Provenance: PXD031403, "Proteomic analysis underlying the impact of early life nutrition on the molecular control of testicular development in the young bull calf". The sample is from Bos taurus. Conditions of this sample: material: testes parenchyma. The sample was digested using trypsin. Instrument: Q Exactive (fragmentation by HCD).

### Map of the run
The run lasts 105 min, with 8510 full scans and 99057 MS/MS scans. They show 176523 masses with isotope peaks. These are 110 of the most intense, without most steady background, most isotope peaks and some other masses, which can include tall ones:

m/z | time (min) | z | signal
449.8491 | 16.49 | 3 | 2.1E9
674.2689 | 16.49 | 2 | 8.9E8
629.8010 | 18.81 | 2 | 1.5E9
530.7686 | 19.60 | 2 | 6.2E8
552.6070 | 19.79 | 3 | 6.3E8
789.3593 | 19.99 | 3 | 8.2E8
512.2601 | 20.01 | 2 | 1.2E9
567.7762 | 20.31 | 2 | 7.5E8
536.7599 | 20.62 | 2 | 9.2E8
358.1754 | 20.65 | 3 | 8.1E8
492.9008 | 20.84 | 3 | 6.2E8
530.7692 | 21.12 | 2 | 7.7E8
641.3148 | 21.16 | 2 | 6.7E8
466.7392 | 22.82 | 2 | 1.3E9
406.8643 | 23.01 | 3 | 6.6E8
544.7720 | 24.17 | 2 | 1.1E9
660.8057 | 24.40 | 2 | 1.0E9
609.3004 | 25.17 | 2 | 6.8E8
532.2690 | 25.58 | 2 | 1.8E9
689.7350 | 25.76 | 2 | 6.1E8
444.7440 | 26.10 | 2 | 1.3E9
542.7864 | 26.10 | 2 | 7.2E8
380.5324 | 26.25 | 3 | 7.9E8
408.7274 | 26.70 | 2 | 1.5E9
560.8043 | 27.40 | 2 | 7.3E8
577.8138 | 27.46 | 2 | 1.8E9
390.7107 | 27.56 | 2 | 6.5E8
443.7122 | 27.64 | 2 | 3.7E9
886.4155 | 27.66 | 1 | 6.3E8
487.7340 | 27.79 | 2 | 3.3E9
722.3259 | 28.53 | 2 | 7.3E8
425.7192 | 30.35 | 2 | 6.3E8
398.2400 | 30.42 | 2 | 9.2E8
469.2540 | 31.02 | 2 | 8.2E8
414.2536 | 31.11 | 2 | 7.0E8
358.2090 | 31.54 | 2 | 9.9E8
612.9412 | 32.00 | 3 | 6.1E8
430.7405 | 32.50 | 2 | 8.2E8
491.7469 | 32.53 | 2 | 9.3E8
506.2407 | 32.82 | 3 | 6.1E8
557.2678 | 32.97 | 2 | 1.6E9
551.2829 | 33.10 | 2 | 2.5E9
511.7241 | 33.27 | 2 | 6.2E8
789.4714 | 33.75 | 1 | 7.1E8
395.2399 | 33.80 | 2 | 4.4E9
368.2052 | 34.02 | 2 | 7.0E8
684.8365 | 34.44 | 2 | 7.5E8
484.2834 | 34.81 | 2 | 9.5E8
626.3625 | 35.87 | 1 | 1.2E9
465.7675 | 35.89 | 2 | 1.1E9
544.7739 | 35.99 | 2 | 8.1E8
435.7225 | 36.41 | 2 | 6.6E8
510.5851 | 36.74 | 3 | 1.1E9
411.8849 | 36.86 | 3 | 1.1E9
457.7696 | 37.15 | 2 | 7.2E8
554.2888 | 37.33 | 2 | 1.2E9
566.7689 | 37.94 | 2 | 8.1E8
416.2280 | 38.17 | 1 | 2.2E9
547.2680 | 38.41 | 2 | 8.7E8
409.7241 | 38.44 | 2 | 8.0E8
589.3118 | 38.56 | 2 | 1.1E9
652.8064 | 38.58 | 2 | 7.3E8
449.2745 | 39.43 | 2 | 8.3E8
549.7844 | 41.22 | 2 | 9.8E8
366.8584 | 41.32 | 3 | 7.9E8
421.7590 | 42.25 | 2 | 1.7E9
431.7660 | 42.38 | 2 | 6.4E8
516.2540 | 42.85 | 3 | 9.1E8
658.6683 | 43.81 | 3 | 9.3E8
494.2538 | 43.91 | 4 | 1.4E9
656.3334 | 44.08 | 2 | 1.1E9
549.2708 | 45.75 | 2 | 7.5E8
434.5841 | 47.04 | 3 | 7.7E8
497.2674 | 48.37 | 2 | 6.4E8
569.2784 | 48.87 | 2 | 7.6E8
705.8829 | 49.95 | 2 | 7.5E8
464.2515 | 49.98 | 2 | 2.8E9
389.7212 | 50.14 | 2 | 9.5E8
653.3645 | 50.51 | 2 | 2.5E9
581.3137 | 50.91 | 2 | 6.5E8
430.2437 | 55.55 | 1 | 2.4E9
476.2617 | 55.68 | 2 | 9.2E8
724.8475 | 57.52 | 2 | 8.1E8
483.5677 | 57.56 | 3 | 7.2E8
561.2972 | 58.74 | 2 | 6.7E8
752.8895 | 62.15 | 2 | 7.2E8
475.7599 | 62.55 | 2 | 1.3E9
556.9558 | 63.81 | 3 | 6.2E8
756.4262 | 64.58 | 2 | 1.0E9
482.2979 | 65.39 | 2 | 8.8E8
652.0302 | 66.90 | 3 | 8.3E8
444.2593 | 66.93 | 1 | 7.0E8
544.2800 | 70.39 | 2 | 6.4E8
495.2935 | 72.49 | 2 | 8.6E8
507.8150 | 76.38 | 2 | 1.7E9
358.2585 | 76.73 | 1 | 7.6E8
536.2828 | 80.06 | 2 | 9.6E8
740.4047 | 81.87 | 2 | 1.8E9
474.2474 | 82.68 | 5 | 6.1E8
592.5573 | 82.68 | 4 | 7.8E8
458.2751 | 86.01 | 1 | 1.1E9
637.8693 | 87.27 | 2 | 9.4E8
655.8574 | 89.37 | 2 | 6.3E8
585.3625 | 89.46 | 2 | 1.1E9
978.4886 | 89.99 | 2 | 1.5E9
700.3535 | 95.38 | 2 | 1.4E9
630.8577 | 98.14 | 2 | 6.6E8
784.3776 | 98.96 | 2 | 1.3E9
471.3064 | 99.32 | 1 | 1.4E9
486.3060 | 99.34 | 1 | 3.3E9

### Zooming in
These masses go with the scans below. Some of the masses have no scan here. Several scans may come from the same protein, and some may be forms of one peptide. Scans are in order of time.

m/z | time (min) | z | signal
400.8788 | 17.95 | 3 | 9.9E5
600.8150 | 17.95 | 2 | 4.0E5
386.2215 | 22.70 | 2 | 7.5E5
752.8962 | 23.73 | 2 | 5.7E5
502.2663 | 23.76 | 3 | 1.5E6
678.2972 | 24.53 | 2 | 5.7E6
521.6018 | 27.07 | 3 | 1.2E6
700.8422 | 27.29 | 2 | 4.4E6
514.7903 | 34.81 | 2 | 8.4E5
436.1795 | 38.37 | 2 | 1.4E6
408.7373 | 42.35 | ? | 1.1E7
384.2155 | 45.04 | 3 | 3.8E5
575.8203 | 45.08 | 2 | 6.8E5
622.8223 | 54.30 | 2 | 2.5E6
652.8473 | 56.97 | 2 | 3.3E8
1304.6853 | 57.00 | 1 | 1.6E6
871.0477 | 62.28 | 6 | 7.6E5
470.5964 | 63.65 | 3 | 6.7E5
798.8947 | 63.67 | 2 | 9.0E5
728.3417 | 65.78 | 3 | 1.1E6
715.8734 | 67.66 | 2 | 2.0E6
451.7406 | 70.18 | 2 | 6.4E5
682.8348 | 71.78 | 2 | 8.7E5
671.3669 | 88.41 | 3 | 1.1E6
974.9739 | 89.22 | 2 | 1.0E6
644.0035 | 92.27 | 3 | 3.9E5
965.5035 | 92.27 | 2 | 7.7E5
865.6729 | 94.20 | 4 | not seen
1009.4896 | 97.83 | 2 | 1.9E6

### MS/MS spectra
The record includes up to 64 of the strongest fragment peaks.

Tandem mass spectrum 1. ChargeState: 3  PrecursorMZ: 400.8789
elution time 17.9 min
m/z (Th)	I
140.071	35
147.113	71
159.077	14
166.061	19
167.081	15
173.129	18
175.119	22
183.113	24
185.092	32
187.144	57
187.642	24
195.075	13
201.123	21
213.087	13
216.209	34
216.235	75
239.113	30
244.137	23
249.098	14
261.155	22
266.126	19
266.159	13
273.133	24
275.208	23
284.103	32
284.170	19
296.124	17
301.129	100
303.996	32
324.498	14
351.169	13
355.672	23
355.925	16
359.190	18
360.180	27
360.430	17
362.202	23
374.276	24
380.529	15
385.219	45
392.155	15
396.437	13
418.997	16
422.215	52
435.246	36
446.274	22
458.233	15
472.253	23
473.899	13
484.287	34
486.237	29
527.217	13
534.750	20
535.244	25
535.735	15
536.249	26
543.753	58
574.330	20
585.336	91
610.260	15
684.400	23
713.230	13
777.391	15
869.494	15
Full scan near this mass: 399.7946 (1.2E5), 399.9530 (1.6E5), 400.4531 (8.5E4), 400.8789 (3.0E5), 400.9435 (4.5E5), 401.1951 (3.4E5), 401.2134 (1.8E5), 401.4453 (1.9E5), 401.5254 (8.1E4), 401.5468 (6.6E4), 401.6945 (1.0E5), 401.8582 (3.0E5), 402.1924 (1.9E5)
Identified fragments:
- 147.113: y1 +K
- 284.170: y2 +H
- 385.219: y3 +T
- 484.287: y4 +V
- 585.336: y5 +T
- 684.400: y6 +V
- 869.494: y9 +GGA
- 435.246: y9++
- 266.159: y2-H2O
- 213.087: b2-H2O
Best match: ETTGGAVTVTHK (confidence 0.99)

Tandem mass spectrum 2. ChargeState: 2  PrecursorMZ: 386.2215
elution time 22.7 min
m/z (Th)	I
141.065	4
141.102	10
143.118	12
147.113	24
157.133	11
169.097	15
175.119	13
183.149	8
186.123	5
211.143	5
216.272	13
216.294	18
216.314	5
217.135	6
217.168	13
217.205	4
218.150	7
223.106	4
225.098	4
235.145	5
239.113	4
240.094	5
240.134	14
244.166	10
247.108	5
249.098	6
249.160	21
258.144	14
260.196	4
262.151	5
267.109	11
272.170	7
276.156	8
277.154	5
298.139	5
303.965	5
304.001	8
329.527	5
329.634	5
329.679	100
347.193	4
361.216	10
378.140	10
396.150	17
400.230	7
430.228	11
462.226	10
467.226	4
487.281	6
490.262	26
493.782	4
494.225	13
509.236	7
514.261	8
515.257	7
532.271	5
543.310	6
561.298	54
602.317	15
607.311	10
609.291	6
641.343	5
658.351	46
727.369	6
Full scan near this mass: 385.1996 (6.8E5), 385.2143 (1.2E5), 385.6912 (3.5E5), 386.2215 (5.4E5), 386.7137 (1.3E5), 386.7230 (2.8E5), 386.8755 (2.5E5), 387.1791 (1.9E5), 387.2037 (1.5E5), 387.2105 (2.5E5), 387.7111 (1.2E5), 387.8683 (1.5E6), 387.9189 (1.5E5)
Identified fragments:
- 175.119: y1 +R
- 262.151: y2 +S
- 361.216: y3 +V
- 490.262: y4 +E
- 561.298: y5 +A
- 658.351: y6 +P
- 329.679: y6++
- 211.143: b2 +IP
- 183.149: a2
- 298.139: internal PAE
Best match: IPAEVSR (confidence 0.90); alternatively LPAEVSR (confidence 0.05)
Leucine and isoleucine cannot be told apart here.

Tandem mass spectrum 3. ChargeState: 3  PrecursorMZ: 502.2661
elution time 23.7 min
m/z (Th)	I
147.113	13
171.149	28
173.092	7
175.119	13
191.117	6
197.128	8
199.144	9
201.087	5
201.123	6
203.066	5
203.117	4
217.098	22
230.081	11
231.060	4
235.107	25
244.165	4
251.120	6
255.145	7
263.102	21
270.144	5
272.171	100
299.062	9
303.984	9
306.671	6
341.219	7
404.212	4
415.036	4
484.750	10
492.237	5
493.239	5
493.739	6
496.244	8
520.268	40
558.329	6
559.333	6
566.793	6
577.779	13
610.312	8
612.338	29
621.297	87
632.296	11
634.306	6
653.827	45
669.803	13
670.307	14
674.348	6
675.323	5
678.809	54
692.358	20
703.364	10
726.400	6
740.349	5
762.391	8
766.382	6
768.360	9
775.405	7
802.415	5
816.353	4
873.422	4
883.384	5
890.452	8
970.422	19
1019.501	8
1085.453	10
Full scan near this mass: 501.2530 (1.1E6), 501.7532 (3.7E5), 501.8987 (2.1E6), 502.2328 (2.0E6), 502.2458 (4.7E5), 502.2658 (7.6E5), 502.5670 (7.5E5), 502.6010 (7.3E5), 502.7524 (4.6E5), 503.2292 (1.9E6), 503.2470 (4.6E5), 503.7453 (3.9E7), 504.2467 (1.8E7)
Identified fragments:
- 147.113: y1 +K
- 404.212: y4 +GAE
- 634.306: y6 +TE
- 762.391: y7 +K
- 890.452: y8 +Q
- 1019.501: y9 +E
- 566.793: y10++ +I
- 610.312: y11++ +S
- 653.827: y12++ +S
- 703.364: y13++ +V
- 199.144: b2 +VV
- 873.422: y8-NH3
- 171.149: a2
Best match: VVSSIEQKTEGAEK (confidence 0.99)

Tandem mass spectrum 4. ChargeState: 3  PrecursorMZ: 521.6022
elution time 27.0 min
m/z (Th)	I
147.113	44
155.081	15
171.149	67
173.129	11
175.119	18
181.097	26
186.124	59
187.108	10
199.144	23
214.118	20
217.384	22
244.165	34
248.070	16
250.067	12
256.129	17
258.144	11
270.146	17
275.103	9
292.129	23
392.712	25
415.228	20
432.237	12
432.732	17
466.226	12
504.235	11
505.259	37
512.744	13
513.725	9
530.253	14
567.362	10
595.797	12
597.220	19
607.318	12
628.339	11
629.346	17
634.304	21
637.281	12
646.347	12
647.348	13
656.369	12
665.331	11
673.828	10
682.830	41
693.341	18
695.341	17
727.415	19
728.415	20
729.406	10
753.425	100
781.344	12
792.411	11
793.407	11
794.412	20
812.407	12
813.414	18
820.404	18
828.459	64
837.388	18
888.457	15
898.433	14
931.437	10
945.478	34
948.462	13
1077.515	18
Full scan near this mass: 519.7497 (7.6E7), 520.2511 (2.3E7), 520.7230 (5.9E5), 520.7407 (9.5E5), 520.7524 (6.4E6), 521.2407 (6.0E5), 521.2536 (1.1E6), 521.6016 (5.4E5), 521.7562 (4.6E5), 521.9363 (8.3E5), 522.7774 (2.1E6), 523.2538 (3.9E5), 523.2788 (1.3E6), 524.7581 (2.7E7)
Against scan 3, this peptide measures about 58.01 Da heavier. Shared peaks include scan 3's b2, y1 and y6. Shifted by that mass, divided by the ion's charge: that scan's y7 to 820.404, y8 to 948.462, y9 to 1077.515, y10++ to 595.797, y12++ to 682.830.
Identified fragments:
- 147.113: y1 +K
- 634.304: y6
- 820.404: y7 +K(cm)
- 948.462: y8 +Q
- 1077.515: y9 +E
- 595.797: y10++ +I
- 682.830: y12++ +SS
- 199.144: b2 +VV
- 258.144: y2-H2O
- 931.437: y8-NH3
- 466.226: y8-NH3++
- 530.253: y9-H2O++
- 673.828: y12-H2O++
- 171.149: a2
Best match: VVSSIEQK(cm)TEGAEK (confidence 0.75)

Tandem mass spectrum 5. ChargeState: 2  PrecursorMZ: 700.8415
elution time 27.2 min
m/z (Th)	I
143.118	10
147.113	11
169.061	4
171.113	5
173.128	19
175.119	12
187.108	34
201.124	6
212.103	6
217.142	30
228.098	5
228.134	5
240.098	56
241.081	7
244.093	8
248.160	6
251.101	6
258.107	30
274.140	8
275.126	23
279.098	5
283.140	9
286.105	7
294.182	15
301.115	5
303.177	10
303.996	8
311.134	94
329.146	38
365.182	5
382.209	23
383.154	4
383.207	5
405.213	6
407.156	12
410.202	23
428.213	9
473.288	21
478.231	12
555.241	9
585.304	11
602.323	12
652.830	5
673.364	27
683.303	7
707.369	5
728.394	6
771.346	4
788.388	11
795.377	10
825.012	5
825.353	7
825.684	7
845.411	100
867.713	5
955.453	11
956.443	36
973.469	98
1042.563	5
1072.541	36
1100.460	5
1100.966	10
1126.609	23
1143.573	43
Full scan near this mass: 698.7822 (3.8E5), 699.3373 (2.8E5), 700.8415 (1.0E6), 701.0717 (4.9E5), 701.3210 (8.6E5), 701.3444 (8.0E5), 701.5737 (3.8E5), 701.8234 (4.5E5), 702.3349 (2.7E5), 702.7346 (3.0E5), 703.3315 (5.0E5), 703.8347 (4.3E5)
Identified fragments:
- 175.119: y1 +R
- 303.177: y2 +Q
- 473.288: y4 +GL
- 602.323: y5 +E
- 673.364: y6 +A
- 788.388: y7 +D
- 845.411: y8 +G
- 973.469: y9 +Q
- 1072.541: y10 +V
- 1143.573: y11 +A
- 258.107: b2 +EQ
- 329.146: b3 +A
- 428.213: b4 +V
- 585.304: y5-NH3
- 955.453: y9-H2O
- 956.443: y9-NH3
- 478.231: y9-H2O++
- 240.098: b2-H2O
- 241.081: b2-NH3
- 311.134: b3-H2O
- 410.202: b4-H2O
- 143.118: internal AV-CO
- 171.113: internal AV
- 228.134: internal VQ
- 244.093: internal GDA
- 301.115: internal QGD
Best match: EQAVQGDAEGLQR (confidence 0.99)

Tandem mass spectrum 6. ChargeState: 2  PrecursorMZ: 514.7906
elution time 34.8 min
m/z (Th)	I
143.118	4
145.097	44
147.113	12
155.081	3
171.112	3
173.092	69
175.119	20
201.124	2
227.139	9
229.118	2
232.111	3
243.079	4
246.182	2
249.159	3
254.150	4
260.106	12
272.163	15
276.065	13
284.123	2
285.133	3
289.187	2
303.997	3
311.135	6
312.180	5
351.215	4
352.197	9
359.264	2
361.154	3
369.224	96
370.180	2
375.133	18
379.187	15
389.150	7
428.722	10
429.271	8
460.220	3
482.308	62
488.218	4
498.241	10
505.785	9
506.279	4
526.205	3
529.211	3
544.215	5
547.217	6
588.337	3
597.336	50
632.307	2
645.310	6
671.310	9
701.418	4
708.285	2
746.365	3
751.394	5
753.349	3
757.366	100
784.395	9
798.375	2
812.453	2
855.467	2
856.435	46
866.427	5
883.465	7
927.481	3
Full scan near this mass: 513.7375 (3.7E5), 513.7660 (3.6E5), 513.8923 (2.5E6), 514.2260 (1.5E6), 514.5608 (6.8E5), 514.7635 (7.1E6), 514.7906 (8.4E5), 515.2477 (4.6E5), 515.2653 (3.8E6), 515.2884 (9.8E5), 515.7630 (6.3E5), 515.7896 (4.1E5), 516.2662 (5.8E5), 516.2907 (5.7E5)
Identified fragments:
- 147.113: y1 +K
- 588.337: y5
- 701.418: y6 +L
- 351.215: y6++
- 812.453: y7-NH3
- 311.135: b3-NH3
- 505.785: precursor-H2O++
- 506.279: precursor-NH3++
Best match: QAQLQEALK (confidence 0.90)
Further peaks fit a co-eluting peptide: TAVC(cam)DIPPR, 2+, precursor 514.76. Ions: b2 173.092, y1 175.119, b3 272.163, y3 369.224, y4 482.308, b5 547.217, y5 597.336, y6 757.366, y7 856.435

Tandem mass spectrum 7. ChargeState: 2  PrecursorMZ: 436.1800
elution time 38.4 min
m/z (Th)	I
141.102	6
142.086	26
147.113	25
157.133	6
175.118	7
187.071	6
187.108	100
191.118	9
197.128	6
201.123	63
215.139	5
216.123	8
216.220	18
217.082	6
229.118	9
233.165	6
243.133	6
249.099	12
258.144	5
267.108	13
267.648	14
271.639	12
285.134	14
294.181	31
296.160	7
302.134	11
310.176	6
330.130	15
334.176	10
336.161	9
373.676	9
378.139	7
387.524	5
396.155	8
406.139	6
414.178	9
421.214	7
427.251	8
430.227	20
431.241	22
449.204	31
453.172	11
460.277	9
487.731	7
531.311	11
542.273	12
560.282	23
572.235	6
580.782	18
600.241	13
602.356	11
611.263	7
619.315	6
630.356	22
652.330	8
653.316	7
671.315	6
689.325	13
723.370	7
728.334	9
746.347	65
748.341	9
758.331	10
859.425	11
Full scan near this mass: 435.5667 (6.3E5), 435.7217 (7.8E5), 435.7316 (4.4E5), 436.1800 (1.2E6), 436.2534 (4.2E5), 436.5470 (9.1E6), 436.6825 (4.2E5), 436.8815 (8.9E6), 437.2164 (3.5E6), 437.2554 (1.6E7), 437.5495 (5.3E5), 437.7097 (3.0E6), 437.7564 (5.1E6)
Identified fragments: -
Best match: no confident match

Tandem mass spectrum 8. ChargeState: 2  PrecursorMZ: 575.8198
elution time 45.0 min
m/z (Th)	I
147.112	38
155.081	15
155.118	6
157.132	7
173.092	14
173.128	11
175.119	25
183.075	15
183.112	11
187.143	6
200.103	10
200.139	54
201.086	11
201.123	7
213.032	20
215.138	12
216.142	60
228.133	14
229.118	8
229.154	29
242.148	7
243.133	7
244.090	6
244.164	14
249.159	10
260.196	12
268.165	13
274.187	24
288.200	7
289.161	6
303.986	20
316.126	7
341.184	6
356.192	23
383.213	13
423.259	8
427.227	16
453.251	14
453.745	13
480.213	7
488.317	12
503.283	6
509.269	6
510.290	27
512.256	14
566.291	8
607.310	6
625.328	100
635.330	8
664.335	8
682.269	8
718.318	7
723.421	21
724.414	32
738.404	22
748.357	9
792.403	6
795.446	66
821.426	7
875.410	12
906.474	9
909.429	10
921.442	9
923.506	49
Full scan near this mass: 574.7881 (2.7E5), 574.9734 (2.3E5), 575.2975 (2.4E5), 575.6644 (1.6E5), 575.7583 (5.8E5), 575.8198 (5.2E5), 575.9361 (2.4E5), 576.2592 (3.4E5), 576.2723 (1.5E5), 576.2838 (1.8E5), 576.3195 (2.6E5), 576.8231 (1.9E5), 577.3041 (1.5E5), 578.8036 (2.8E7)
Identified fragments:
- 175.119: y1 +R
- 383.213: y3 +AH
- 512.256: y4 +E
- 724.414: y6 +VI
- 795.446: y7 +A
- 923.506: y8 +Q
- 228.133: b2 +NL
- 356.192: b3 +Q
- 427.227: b4 +A
- 906.474: y8-NH3
- 453.251: y8-H2O++
- 453.745: y8-NH3++
- 510.290: y9-NH3++
- 509.269: b5-NH3
- 200.139: a2
Best match: NLQAVIEAHR (confidence 0.99)

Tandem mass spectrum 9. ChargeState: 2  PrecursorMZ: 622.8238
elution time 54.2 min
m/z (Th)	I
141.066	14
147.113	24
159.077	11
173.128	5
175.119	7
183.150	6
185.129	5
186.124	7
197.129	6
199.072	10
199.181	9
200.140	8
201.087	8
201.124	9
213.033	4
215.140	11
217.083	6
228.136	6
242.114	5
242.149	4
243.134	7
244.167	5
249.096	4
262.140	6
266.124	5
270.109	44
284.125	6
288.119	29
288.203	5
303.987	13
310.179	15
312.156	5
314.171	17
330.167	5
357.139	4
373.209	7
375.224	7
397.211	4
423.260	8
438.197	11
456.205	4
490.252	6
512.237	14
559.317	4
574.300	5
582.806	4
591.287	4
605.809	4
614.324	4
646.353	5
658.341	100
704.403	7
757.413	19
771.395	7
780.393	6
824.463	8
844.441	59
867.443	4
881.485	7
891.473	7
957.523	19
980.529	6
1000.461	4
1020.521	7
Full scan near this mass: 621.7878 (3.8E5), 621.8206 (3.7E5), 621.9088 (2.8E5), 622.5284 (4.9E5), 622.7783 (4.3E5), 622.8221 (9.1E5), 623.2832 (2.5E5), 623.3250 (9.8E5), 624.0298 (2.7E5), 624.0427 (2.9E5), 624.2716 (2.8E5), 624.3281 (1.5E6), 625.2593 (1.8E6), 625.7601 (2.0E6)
Identified fragments:
- 147.113: y1 +K
- 262.140: y2 +D
- 375.224: y3 +L
- 490.252: y4 +D
- 658.341: y6 +PA
- 757.413: y7 +V
- 844.441: y8 +S
- 957.523: y9 +I
- 159.077: b2 +AS
- 288.119: b3 +E
- 141.066: b2-H2O
- 270.109: b3-H2O
- 173.128: internal IS-CO
- 197.129: internal VP
- 199.072: internal SE-H2O
- 201.124: internal IS
- 215.140: internal EI-CO
- 217.083: internal SE
- 243.134: internal EI
- 284.125: internal PAD
- 312.156: internal SEI-H2O
- 330.167: internal SEI
- 397.211: internal PADL
- 512.237: internal PADLD
Best match: ASEISVPADLDK (confidence 0.99)

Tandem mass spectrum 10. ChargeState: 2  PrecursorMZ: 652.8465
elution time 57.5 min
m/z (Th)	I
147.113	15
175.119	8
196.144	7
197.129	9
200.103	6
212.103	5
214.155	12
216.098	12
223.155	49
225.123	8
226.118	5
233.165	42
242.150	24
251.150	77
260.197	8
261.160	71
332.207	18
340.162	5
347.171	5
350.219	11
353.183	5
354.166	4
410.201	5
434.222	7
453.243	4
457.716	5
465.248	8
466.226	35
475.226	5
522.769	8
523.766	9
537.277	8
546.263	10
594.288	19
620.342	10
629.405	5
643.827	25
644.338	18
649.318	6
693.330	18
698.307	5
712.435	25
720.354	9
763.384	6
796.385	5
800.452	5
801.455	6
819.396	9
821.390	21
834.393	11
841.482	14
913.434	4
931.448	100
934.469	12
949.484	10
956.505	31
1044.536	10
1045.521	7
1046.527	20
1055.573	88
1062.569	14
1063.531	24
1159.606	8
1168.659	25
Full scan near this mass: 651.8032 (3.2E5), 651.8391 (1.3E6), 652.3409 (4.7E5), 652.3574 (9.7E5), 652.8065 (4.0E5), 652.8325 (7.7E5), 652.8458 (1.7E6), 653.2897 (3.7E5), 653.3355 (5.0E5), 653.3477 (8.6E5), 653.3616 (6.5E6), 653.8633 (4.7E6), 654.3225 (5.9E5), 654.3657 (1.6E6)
Identified fragments:
- 147.113: y1 +K
- 434.222: y4 +AES
- 649.318: y6 +SQ
- 720.354: y7 +A
- 834.393: y8 +N
- 931.448: y9 +P
- 466.226: y9++
- 1044.536: y10 +I
- 522.769: y10++
- 261.160: b2 +FL
- 913.434: y9-H2O
- 457.716: y9-NH3++
- 233.165: a2
- 644.338: precursor-NH3++
Best match: FLIPNASQAESK (confidence 0.99)
Further peaks fit a co-eluting peptide: HLVDEPQNLIK, 2+, precursor 653.36. Ions: b2 251.150, y2 260.197, b3 350.219, b4 465.248, b5 594.288, y6 712.435, b7 819.396, y7 841.482, y8 956.505, b9 1046.527, y9 1055.573, b10 1159.606, y10 1168.659

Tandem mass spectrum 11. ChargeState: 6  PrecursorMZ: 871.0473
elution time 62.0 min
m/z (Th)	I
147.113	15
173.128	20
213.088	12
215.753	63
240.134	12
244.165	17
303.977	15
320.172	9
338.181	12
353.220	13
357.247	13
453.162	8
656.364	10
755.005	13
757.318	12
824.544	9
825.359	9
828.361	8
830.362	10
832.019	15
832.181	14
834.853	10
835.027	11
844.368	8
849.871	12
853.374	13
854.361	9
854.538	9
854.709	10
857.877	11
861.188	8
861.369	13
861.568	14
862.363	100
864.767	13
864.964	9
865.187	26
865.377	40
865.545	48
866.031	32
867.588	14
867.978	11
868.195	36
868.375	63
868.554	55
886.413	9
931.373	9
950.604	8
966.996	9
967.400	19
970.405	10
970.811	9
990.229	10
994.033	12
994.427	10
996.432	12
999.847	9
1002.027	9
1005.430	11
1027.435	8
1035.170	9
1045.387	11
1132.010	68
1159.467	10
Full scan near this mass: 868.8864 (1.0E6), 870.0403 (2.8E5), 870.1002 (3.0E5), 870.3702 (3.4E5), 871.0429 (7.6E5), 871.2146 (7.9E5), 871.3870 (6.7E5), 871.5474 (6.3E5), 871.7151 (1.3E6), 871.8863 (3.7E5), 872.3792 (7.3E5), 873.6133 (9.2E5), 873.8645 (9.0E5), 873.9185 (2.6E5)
Identified fragments: -
Best match: unidentified

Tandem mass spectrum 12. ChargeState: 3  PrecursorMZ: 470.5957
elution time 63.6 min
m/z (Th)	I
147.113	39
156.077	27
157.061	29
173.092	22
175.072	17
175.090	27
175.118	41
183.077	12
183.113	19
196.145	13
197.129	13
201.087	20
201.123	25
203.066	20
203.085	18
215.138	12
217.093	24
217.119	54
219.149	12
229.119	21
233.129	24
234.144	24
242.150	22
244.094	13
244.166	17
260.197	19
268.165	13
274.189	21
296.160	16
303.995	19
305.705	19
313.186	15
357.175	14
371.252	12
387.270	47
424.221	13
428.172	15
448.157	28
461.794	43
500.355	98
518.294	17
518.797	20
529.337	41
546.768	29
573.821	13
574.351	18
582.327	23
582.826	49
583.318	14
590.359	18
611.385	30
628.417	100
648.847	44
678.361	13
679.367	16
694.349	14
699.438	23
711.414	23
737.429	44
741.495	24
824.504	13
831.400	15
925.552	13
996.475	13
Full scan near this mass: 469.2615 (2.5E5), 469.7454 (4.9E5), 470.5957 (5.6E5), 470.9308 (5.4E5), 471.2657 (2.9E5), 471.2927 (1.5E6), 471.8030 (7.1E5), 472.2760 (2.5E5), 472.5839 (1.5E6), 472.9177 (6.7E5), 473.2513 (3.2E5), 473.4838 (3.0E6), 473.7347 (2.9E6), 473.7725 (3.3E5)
Identified fragments:
- 147.113: y1 +K
- 234.144: y2 +S
- 574.351: y5 +NLL
- 711.414: y6 +H
- 824.504: y7 +L
- 925.552: y8 +T
- 648.847: y11++ +DQQ
- 229.119: b2 +LD
- 357.175: b3 +Q
- 217.119: y2-NH3
- 518.294: y9-H2O++
- 518.797: y9-NH3++
- 582.327: y10-H2O++
- 582.826: y10-NH3++
- 201.123: a2
Best match: LDQQTLHNLLSK (confidence 0.99)
Further peaks fit a co-eluting peptide: EAIQLIVR, 2+, precursor 471.29. Ions: y1 175.118, b2 201.087, y2 274.189, y3 387.270, y4 500.355, y5 628.417, y6 741.495

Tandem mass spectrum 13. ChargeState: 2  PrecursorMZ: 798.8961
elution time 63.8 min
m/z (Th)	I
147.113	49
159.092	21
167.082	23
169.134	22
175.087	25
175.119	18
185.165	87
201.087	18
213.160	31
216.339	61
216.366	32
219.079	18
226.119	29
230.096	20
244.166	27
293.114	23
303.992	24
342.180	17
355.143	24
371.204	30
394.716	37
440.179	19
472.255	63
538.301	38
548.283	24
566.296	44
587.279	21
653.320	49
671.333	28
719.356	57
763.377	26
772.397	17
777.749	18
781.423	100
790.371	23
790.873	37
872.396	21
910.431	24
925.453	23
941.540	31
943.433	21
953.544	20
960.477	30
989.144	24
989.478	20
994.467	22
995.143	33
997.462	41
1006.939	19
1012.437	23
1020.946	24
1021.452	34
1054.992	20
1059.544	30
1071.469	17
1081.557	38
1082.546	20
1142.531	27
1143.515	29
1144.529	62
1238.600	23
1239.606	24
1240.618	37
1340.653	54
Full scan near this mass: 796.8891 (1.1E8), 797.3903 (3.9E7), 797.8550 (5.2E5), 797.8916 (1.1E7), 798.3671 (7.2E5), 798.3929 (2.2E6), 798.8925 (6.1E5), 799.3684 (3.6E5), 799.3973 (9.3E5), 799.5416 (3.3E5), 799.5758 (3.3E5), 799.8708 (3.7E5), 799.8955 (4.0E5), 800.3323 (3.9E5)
Identified fragments:
- 175.119: y1 +R
- 872.396: y8
- 943.433: y9 +A
- 1142.531: y11 +AQ
- 763.377: y15++
- 342.180: b4
- 1238.600: y12-NH3
- 1239.606: y12-NH3 13C
- 1240.618: y12-NH3 13C2
Best match: AAQALAQAFYDGSAGR (confidence 0.90)
Further peaks fit a co-eluting peptide: C(cam)PPVFSFGNSEQTK, 2+, precursor 799.37. Ions: y1 147.113, b3 355.143, y8 910.431, y9 997.462, y10 1144.529, y12 1340.653

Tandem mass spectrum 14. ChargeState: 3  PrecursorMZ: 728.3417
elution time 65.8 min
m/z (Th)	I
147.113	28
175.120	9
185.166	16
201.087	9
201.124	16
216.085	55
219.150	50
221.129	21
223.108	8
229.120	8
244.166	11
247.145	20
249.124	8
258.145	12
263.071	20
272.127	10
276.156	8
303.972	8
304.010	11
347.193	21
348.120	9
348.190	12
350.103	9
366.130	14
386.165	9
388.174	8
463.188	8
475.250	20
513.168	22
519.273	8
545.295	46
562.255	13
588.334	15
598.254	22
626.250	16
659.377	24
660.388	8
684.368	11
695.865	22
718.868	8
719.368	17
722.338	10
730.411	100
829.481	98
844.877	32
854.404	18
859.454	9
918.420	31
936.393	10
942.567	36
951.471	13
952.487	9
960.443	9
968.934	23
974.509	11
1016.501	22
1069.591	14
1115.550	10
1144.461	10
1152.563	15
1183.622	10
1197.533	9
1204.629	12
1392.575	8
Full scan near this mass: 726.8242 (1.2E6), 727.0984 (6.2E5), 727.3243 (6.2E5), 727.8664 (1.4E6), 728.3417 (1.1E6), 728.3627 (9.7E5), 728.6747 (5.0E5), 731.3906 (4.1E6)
Identified fragments:
- 147.113: y1 +K
- 276.156: y2 +E
- 347.193: y3 +A
- 545.295: y5 +PT
- 854.404: y8 +GHD
- 1152.563: y11 +GQL
- 844.877: y16++
- 918.420: y17++ +F
- 968.934: y18++ +T
- 247.145: b2 +VF
- 348.190: b3 +T
- 258.145: y2-H2O
- 960.443: y18-NH3++
- 219.150: a2
- 722.338: precursor-H2O+++
Best match: VFTFGDNSYGQLGHDPTAEK (confidence 0.90)

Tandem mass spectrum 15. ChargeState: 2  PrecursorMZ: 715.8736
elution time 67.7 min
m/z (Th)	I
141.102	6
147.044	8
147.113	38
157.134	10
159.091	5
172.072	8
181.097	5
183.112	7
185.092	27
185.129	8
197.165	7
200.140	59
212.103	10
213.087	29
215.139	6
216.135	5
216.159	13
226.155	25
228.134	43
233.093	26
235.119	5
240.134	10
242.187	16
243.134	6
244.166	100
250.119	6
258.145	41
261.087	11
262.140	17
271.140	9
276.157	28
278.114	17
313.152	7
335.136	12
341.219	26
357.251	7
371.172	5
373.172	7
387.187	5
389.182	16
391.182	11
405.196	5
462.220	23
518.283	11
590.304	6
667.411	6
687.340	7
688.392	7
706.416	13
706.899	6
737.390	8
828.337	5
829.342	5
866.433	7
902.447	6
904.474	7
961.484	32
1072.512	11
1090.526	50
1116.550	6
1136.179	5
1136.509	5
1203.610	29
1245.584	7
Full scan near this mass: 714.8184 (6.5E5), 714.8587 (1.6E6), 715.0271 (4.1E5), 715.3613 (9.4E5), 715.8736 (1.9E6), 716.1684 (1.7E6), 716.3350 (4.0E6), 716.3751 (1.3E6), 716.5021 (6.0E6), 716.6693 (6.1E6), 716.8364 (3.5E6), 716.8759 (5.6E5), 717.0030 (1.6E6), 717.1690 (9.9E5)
Identified fragments:
- 147.113: y1 +K
- 276.157: y2 +E
- 405.196: y3 +E
- 518.283: y4 +L
- 688.392: y6 +AV
- 961.484: y9 +GSE
- 1090.526: y10 +E
- 1203.610: y11 +I
- 228.134: b2 +NL
- 341.219: b3 +I
- 258.145: y2-H2O
- 387.187: y3-H2O
- 1072.512: y10-H2O
- 200.140: a2
- 215.139: internal IE-CO
- 243.134: internal IE
Best match: NLIEGSEAVLEEK (confidence 0.99)

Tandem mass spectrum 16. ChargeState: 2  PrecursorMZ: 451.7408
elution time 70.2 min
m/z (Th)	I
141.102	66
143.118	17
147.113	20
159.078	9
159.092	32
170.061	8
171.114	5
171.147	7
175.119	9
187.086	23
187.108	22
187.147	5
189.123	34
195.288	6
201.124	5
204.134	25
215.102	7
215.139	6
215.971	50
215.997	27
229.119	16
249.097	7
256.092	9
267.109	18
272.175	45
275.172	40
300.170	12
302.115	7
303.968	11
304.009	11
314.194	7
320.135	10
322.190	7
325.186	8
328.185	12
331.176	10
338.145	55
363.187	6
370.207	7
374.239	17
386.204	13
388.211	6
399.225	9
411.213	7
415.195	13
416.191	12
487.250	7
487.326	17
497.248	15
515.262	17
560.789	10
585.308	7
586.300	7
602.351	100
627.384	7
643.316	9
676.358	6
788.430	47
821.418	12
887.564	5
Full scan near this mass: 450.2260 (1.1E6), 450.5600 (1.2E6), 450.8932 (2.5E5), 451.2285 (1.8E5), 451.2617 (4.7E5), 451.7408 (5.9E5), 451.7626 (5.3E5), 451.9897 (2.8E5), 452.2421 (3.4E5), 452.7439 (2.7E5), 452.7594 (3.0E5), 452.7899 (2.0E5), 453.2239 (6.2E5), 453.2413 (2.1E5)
Identified fragments:
- 147.113: y1 +K
- 275.172: y2 +Q
- 374.239: y3 +V
- 487.326: y4 +L
- 302.115: b2 +WD
- 159.092: immonium W
Best match: WDNLVQK (confidence 0.85); alternatively GPGFGVQAGL (confidence 0.05)
Another sequence also explains some of the peaks.

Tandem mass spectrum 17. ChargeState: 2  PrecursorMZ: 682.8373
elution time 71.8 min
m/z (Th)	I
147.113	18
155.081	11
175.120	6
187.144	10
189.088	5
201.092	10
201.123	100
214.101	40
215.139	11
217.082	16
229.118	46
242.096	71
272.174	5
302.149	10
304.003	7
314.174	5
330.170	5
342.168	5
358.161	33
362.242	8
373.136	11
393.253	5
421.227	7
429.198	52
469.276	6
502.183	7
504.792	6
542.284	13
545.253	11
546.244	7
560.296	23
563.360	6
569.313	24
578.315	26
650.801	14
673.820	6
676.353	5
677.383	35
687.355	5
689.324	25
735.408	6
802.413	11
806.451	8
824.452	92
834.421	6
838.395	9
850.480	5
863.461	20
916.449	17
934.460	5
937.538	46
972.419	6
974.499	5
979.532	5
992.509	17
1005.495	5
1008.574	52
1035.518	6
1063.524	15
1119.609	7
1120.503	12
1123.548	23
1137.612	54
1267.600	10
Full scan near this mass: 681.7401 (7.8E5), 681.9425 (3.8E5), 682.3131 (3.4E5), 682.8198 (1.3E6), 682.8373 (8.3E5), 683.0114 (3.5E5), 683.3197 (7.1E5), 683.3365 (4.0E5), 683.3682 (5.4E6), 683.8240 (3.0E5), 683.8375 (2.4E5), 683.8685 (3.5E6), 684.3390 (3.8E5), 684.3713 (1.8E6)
Identified fragments:
- 175.120: y1 +R
- 272.174: y2 +P
- 689.324: y6
- 802.413: y7 +L
- 916.449: y8 +N
- 1063.524: y9 +F
- 1267.600: y11 +GF
- 155.081: b2 +PG
- 302.149: b3 +F
- 676.353: b6 +FNL
- 545.253: b5-H2O
- 546.244: b5-NH3
- 673.820: precursor-H2O++
Best match: PGFFNLESSNPR (confidence 0.90)

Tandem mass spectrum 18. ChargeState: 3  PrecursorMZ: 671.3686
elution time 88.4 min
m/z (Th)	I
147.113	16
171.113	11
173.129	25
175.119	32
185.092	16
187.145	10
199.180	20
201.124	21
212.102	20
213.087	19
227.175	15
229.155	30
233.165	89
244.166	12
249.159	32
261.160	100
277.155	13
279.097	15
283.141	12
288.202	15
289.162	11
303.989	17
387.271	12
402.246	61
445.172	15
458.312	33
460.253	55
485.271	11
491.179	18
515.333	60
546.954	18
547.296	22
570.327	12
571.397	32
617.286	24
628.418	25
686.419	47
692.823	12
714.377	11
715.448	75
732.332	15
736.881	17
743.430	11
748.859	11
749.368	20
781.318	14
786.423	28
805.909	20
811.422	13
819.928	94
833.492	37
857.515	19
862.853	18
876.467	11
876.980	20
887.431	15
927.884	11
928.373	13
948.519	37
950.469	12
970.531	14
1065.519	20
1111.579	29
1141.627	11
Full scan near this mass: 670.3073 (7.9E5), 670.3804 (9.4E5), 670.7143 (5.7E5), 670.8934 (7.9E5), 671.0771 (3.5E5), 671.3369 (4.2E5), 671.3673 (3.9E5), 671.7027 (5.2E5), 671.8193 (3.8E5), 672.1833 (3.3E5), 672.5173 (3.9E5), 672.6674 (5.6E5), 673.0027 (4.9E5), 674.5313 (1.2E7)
Identified fragments:
- 147.113: y1 +K
- 570.327: y4 +FYL
- 1141.627: y9
- 714.377: y12++ +ASQ
- 819.928: y14++ +PN
- 546.954: y14+++
- 876.467: y15++ +I
- 261.160: b2 +FL
- 277.155: y4-NH3++
- 811.422: y14-NH3++
- 786.423: b14-H2O++
- 233.165: a2
- 283.141: internal PNA
Best match: FLIPNASQAESK(cam)VFYLK (confidence 0.40)

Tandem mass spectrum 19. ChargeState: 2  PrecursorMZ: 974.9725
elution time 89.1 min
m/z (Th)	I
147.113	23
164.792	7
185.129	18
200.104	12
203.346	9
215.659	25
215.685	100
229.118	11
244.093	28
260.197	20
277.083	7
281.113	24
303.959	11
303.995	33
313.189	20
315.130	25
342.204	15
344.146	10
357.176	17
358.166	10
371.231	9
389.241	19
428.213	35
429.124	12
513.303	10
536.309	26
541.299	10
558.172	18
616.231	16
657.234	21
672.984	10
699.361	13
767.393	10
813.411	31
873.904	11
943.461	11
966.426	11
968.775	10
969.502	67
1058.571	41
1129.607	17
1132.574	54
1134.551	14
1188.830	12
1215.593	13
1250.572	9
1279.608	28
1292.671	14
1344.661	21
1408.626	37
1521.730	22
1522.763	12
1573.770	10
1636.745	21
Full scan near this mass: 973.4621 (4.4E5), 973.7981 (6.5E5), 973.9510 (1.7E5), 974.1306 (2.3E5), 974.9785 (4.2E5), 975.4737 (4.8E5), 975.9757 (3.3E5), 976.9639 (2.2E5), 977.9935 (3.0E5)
Identified fragments:
- 147.113: y1 +K
- 260.197: y2 +I
- 389.241: y3 +E
- 536.309: y4 +F
- 699.361: y5 +Y
- 813.411: y6 +N
- 969.502: y8 +GV
- 1132.574: y9 +Y
- 1279.608: y10 +M(ox)
- 1408.626: y11 +E
- 1521.730: y12 +L
- 1636.745: y13 +D
- 185.129: b2 +IA
- 313.189: b3 +Q
- 428.213: b4 +D
- 541.299: b5 +L
- 1250.572: b11
- 371.231: y3-H2O
- 873.904: y14-H2O++
- 513.303: a5
- 200.104: internal AQ
- 229.118: internal DL
- 244.093: internal QD
- 277.083: internal EM(ox)
- 315.130: internal AQD
- 357.176: internal QDL
Best match: IAQDLEM(ox)YGVNYFEIK (confidence 0.99)

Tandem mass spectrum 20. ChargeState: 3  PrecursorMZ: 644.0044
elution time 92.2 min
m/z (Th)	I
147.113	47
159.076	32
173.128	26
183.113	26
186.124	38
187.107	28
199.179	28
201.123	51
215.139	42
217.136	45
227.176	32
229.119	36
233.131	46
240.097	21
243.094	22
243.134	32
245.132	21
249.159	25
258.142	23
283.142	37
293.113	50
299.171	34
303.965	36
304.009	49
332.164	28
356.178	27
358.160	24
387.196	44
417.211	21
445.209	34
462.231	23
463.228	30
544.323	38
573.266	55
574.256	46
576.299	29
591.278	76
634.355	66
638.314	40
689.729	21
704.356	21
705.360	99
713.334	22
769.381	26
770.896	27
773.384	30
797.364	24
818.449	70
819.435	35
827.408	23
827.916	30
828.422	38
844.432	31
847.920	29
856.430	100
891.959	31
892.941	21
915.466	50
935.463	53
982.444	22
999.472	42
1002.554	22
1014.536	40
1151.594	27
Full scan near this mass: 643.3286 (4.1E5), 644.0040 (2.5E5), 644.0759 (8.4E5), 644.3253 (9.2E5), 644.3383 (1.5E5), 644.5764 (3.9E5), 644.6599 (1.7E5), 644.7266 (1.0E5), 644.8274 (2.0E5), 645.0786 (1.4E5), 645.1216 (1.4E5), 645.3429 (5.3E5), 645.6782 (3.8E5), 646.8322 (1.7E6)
Identified fragments:
- 147.113: y1 +K
- 463.228: y4 +QMG
- 705.360: y6 +LE
- 818.449: y7 +L
- 229.119: b2 +LD
- 358.160: b3 +E
- 713.334: b6 +LNQ
- 999.472: b9 +TGQ
- 186.124: y2-H2O
- 187.107: y2-NH3
- 574.256: y5-H2O
- 797.364: b7-NH3
- 982.444: b9-NH3
- 201.123: a2
- 299.171: internal GQI
Best match: LDELNQTGQILLEQMGK (confidence 0.99)

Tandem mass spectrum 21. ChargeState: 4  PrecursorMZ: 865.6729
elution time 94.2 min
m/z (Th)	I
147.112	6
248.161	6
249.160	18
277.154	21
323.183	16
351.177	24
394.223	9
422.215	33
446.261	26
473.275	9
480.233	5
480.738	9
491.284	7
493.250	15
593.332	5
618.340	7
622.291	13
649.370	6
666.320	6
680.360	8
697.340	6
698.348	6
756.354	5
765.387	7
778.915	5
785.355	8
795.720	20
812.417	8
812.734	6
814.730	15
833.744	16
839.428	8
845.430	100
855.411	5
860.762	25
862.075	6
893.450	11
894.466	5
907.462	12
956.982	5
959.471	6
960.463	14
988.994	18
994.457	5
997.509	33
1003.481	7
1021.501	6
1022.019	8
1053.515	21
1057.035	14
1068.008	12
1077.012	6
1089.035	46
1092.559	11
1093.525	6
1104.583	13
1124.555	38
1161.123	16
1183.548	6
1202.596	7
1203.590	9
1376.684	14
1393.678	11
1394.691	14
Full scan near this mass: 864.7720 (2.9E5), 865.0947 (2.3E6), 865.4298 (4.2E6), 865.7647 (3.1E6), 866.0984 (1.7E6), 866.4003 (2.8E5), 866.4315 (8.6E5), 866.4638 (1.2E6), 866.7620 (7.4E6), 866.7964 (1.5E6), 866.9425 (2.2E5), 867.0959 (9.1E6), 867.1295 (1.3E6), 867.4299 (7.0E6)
Identified fragments: -
Best match: not identified
Some peaks fit a peptide that may have been co-isolated: IYITLPGVHQVPAESVQVNFTER, 3+, precursor 866.46. Ions: b2 277.154, b4 491.284, y5 666.320, y6 765.387, y7 893.450, y12 1376.684

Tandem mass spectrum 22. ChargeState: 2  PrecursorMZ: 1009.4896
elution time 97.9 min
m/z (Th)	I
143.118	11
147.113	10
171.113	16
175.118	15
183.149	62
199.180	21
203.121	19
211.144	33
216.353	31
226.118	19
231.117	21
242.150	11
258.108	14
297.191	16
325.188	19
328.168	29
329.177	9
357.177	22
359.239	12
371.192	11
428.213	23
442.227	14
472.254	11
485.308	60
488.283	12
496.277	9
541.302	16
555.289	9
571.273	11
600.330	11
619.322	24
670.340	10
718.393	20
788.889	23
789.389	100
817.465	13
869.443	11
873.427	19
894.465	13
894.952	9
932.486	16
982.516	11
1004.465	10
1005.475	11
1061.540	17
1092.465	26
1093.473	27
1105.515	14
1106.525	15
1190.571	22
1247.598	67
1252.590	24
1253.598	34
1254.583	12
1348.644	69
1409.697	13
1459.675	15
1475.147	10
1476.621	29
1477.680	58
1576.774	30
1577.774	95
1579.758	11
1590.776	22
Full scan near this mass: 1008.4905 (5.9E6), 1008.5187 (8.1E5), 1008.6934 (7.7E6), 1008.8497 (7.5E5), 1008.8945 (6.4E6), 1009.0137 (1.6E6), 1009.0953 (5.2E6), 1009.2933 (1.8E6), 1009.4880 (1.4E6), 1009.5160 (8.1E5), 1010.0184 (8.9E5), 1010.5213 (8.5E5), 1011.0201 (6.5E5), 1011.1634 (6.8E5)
Identified fragments:
- 175.118: y1 +R
- 359.239: y3 +AL
- 488.283: y4 +E
- 619.322: y5 +M
- 718.393: y6 +V
- 817.465: y7 +V
- 932.486: y8 +D
- 1061.540: y9 +E
- 1190.571: y10 +E
- 1247.598: y11 +G
- 1348.644: y12 +T
- 1477.680: y13 +E
- 1590.776: y14 +L
- 171.113: b2 +AV
- 242.150: b3 +A
- 357.177: b4 +D
- 428.213: b5 +A
- 541.302: b6 +L
- 670.340: b7 +E
- 1459.675: y13-H2O
- 143.118: a2
- 258.108: internal ADA
- 371.192: internal ADAL
Best match: AVADALETGEEDVVMEALR (confidence 0.99)

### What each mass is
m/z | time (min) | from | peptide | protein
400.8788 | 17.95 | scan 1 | ETTGGAVTVTHK | TNPO3
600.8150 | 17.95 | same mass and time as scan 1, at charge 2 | ETTGGAVTVTHK | TNPO3
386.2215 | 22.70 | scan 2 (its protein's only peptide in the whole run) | IPAEVSR | LRRC1 (rests on one peptide)
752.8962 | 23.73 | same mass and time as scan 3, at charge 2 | VVSSIEQKTEGAEK | YWHAZ
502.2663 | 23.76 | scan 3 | VVSSIEQKTEGAEK | YWHAZ
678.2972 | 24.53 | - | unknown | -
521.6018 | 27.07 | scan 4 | VVSSIEQK(cm)TEGAEK (uncertain) | YWHAZ, if the peptide is right
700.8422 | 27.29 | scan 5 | EQAVQGDAEGLQR | UTRN
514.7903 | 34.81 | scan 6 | QAQLQEALK | ZWINT
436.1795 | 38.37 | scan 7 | unknown | -
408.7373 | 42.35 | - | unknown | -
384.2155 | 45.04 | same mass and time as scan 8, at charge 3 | NLQAVIEAHR | EMILIN3
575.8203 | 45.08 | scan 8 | NLQAVIEAHR | EMILIN3
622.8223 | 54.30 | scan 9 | ASEISVPADLDK | UTRN
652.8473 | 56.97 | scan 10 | FLIPNASQAESK | YWHAZ
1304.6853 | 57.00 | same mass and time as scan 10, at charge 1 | FLIPNASQAESK | YWHAZ
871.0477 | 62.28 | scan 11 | unknown | -
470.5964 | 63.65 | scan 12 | LDQQTLHNLLSK | ORC2
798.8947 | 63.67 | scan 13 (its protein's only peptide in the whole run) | AAQALAQAFYDGSAGR | KLHDC4 (rests on one peptide)
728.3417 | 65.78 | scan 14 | VFTFGDNSYGQLGHDPTAEK | HERC6
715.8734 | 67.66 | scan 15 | NLIEGSEAVLEEK | UTRN
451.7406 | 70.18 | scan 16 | WDNLVQK | a variant or close relative of UTRN
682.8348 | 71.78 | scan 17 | PGFFNLESSNPR | LAMC1
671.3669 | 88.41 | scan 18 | FLIPNASQAESK(cam)VFYLK (only a guess) | YWHAZ, if the peptide is right
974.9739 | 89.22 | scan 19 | IAQDLEM(ox)YGVNYFEIK | RDX
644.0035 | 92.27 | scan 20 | LDELNQTGQILLEQMGK | UTRN
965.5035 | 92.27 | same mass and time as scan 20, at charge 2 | LDELNQTGQILLEQMGK | UTRN
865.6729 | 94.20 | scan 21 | unknown | -
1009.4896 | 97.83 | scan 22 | AVADALETGEEDVVMEALR | RIC8A

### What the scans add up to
- Scans 3 and 10: 2 peptides of 14-3-3 protein zeta/delta (YWHAZ, P63103). These scans cover residues 61-74 and 104-115 of its 245 residues. Scans 4 and 18 may belong here too.
- Scans 5, 9, 15, 16 and 20: 5 peptides of Utrophin (UTRN, A0AAA9TJR2) or of its close relatives.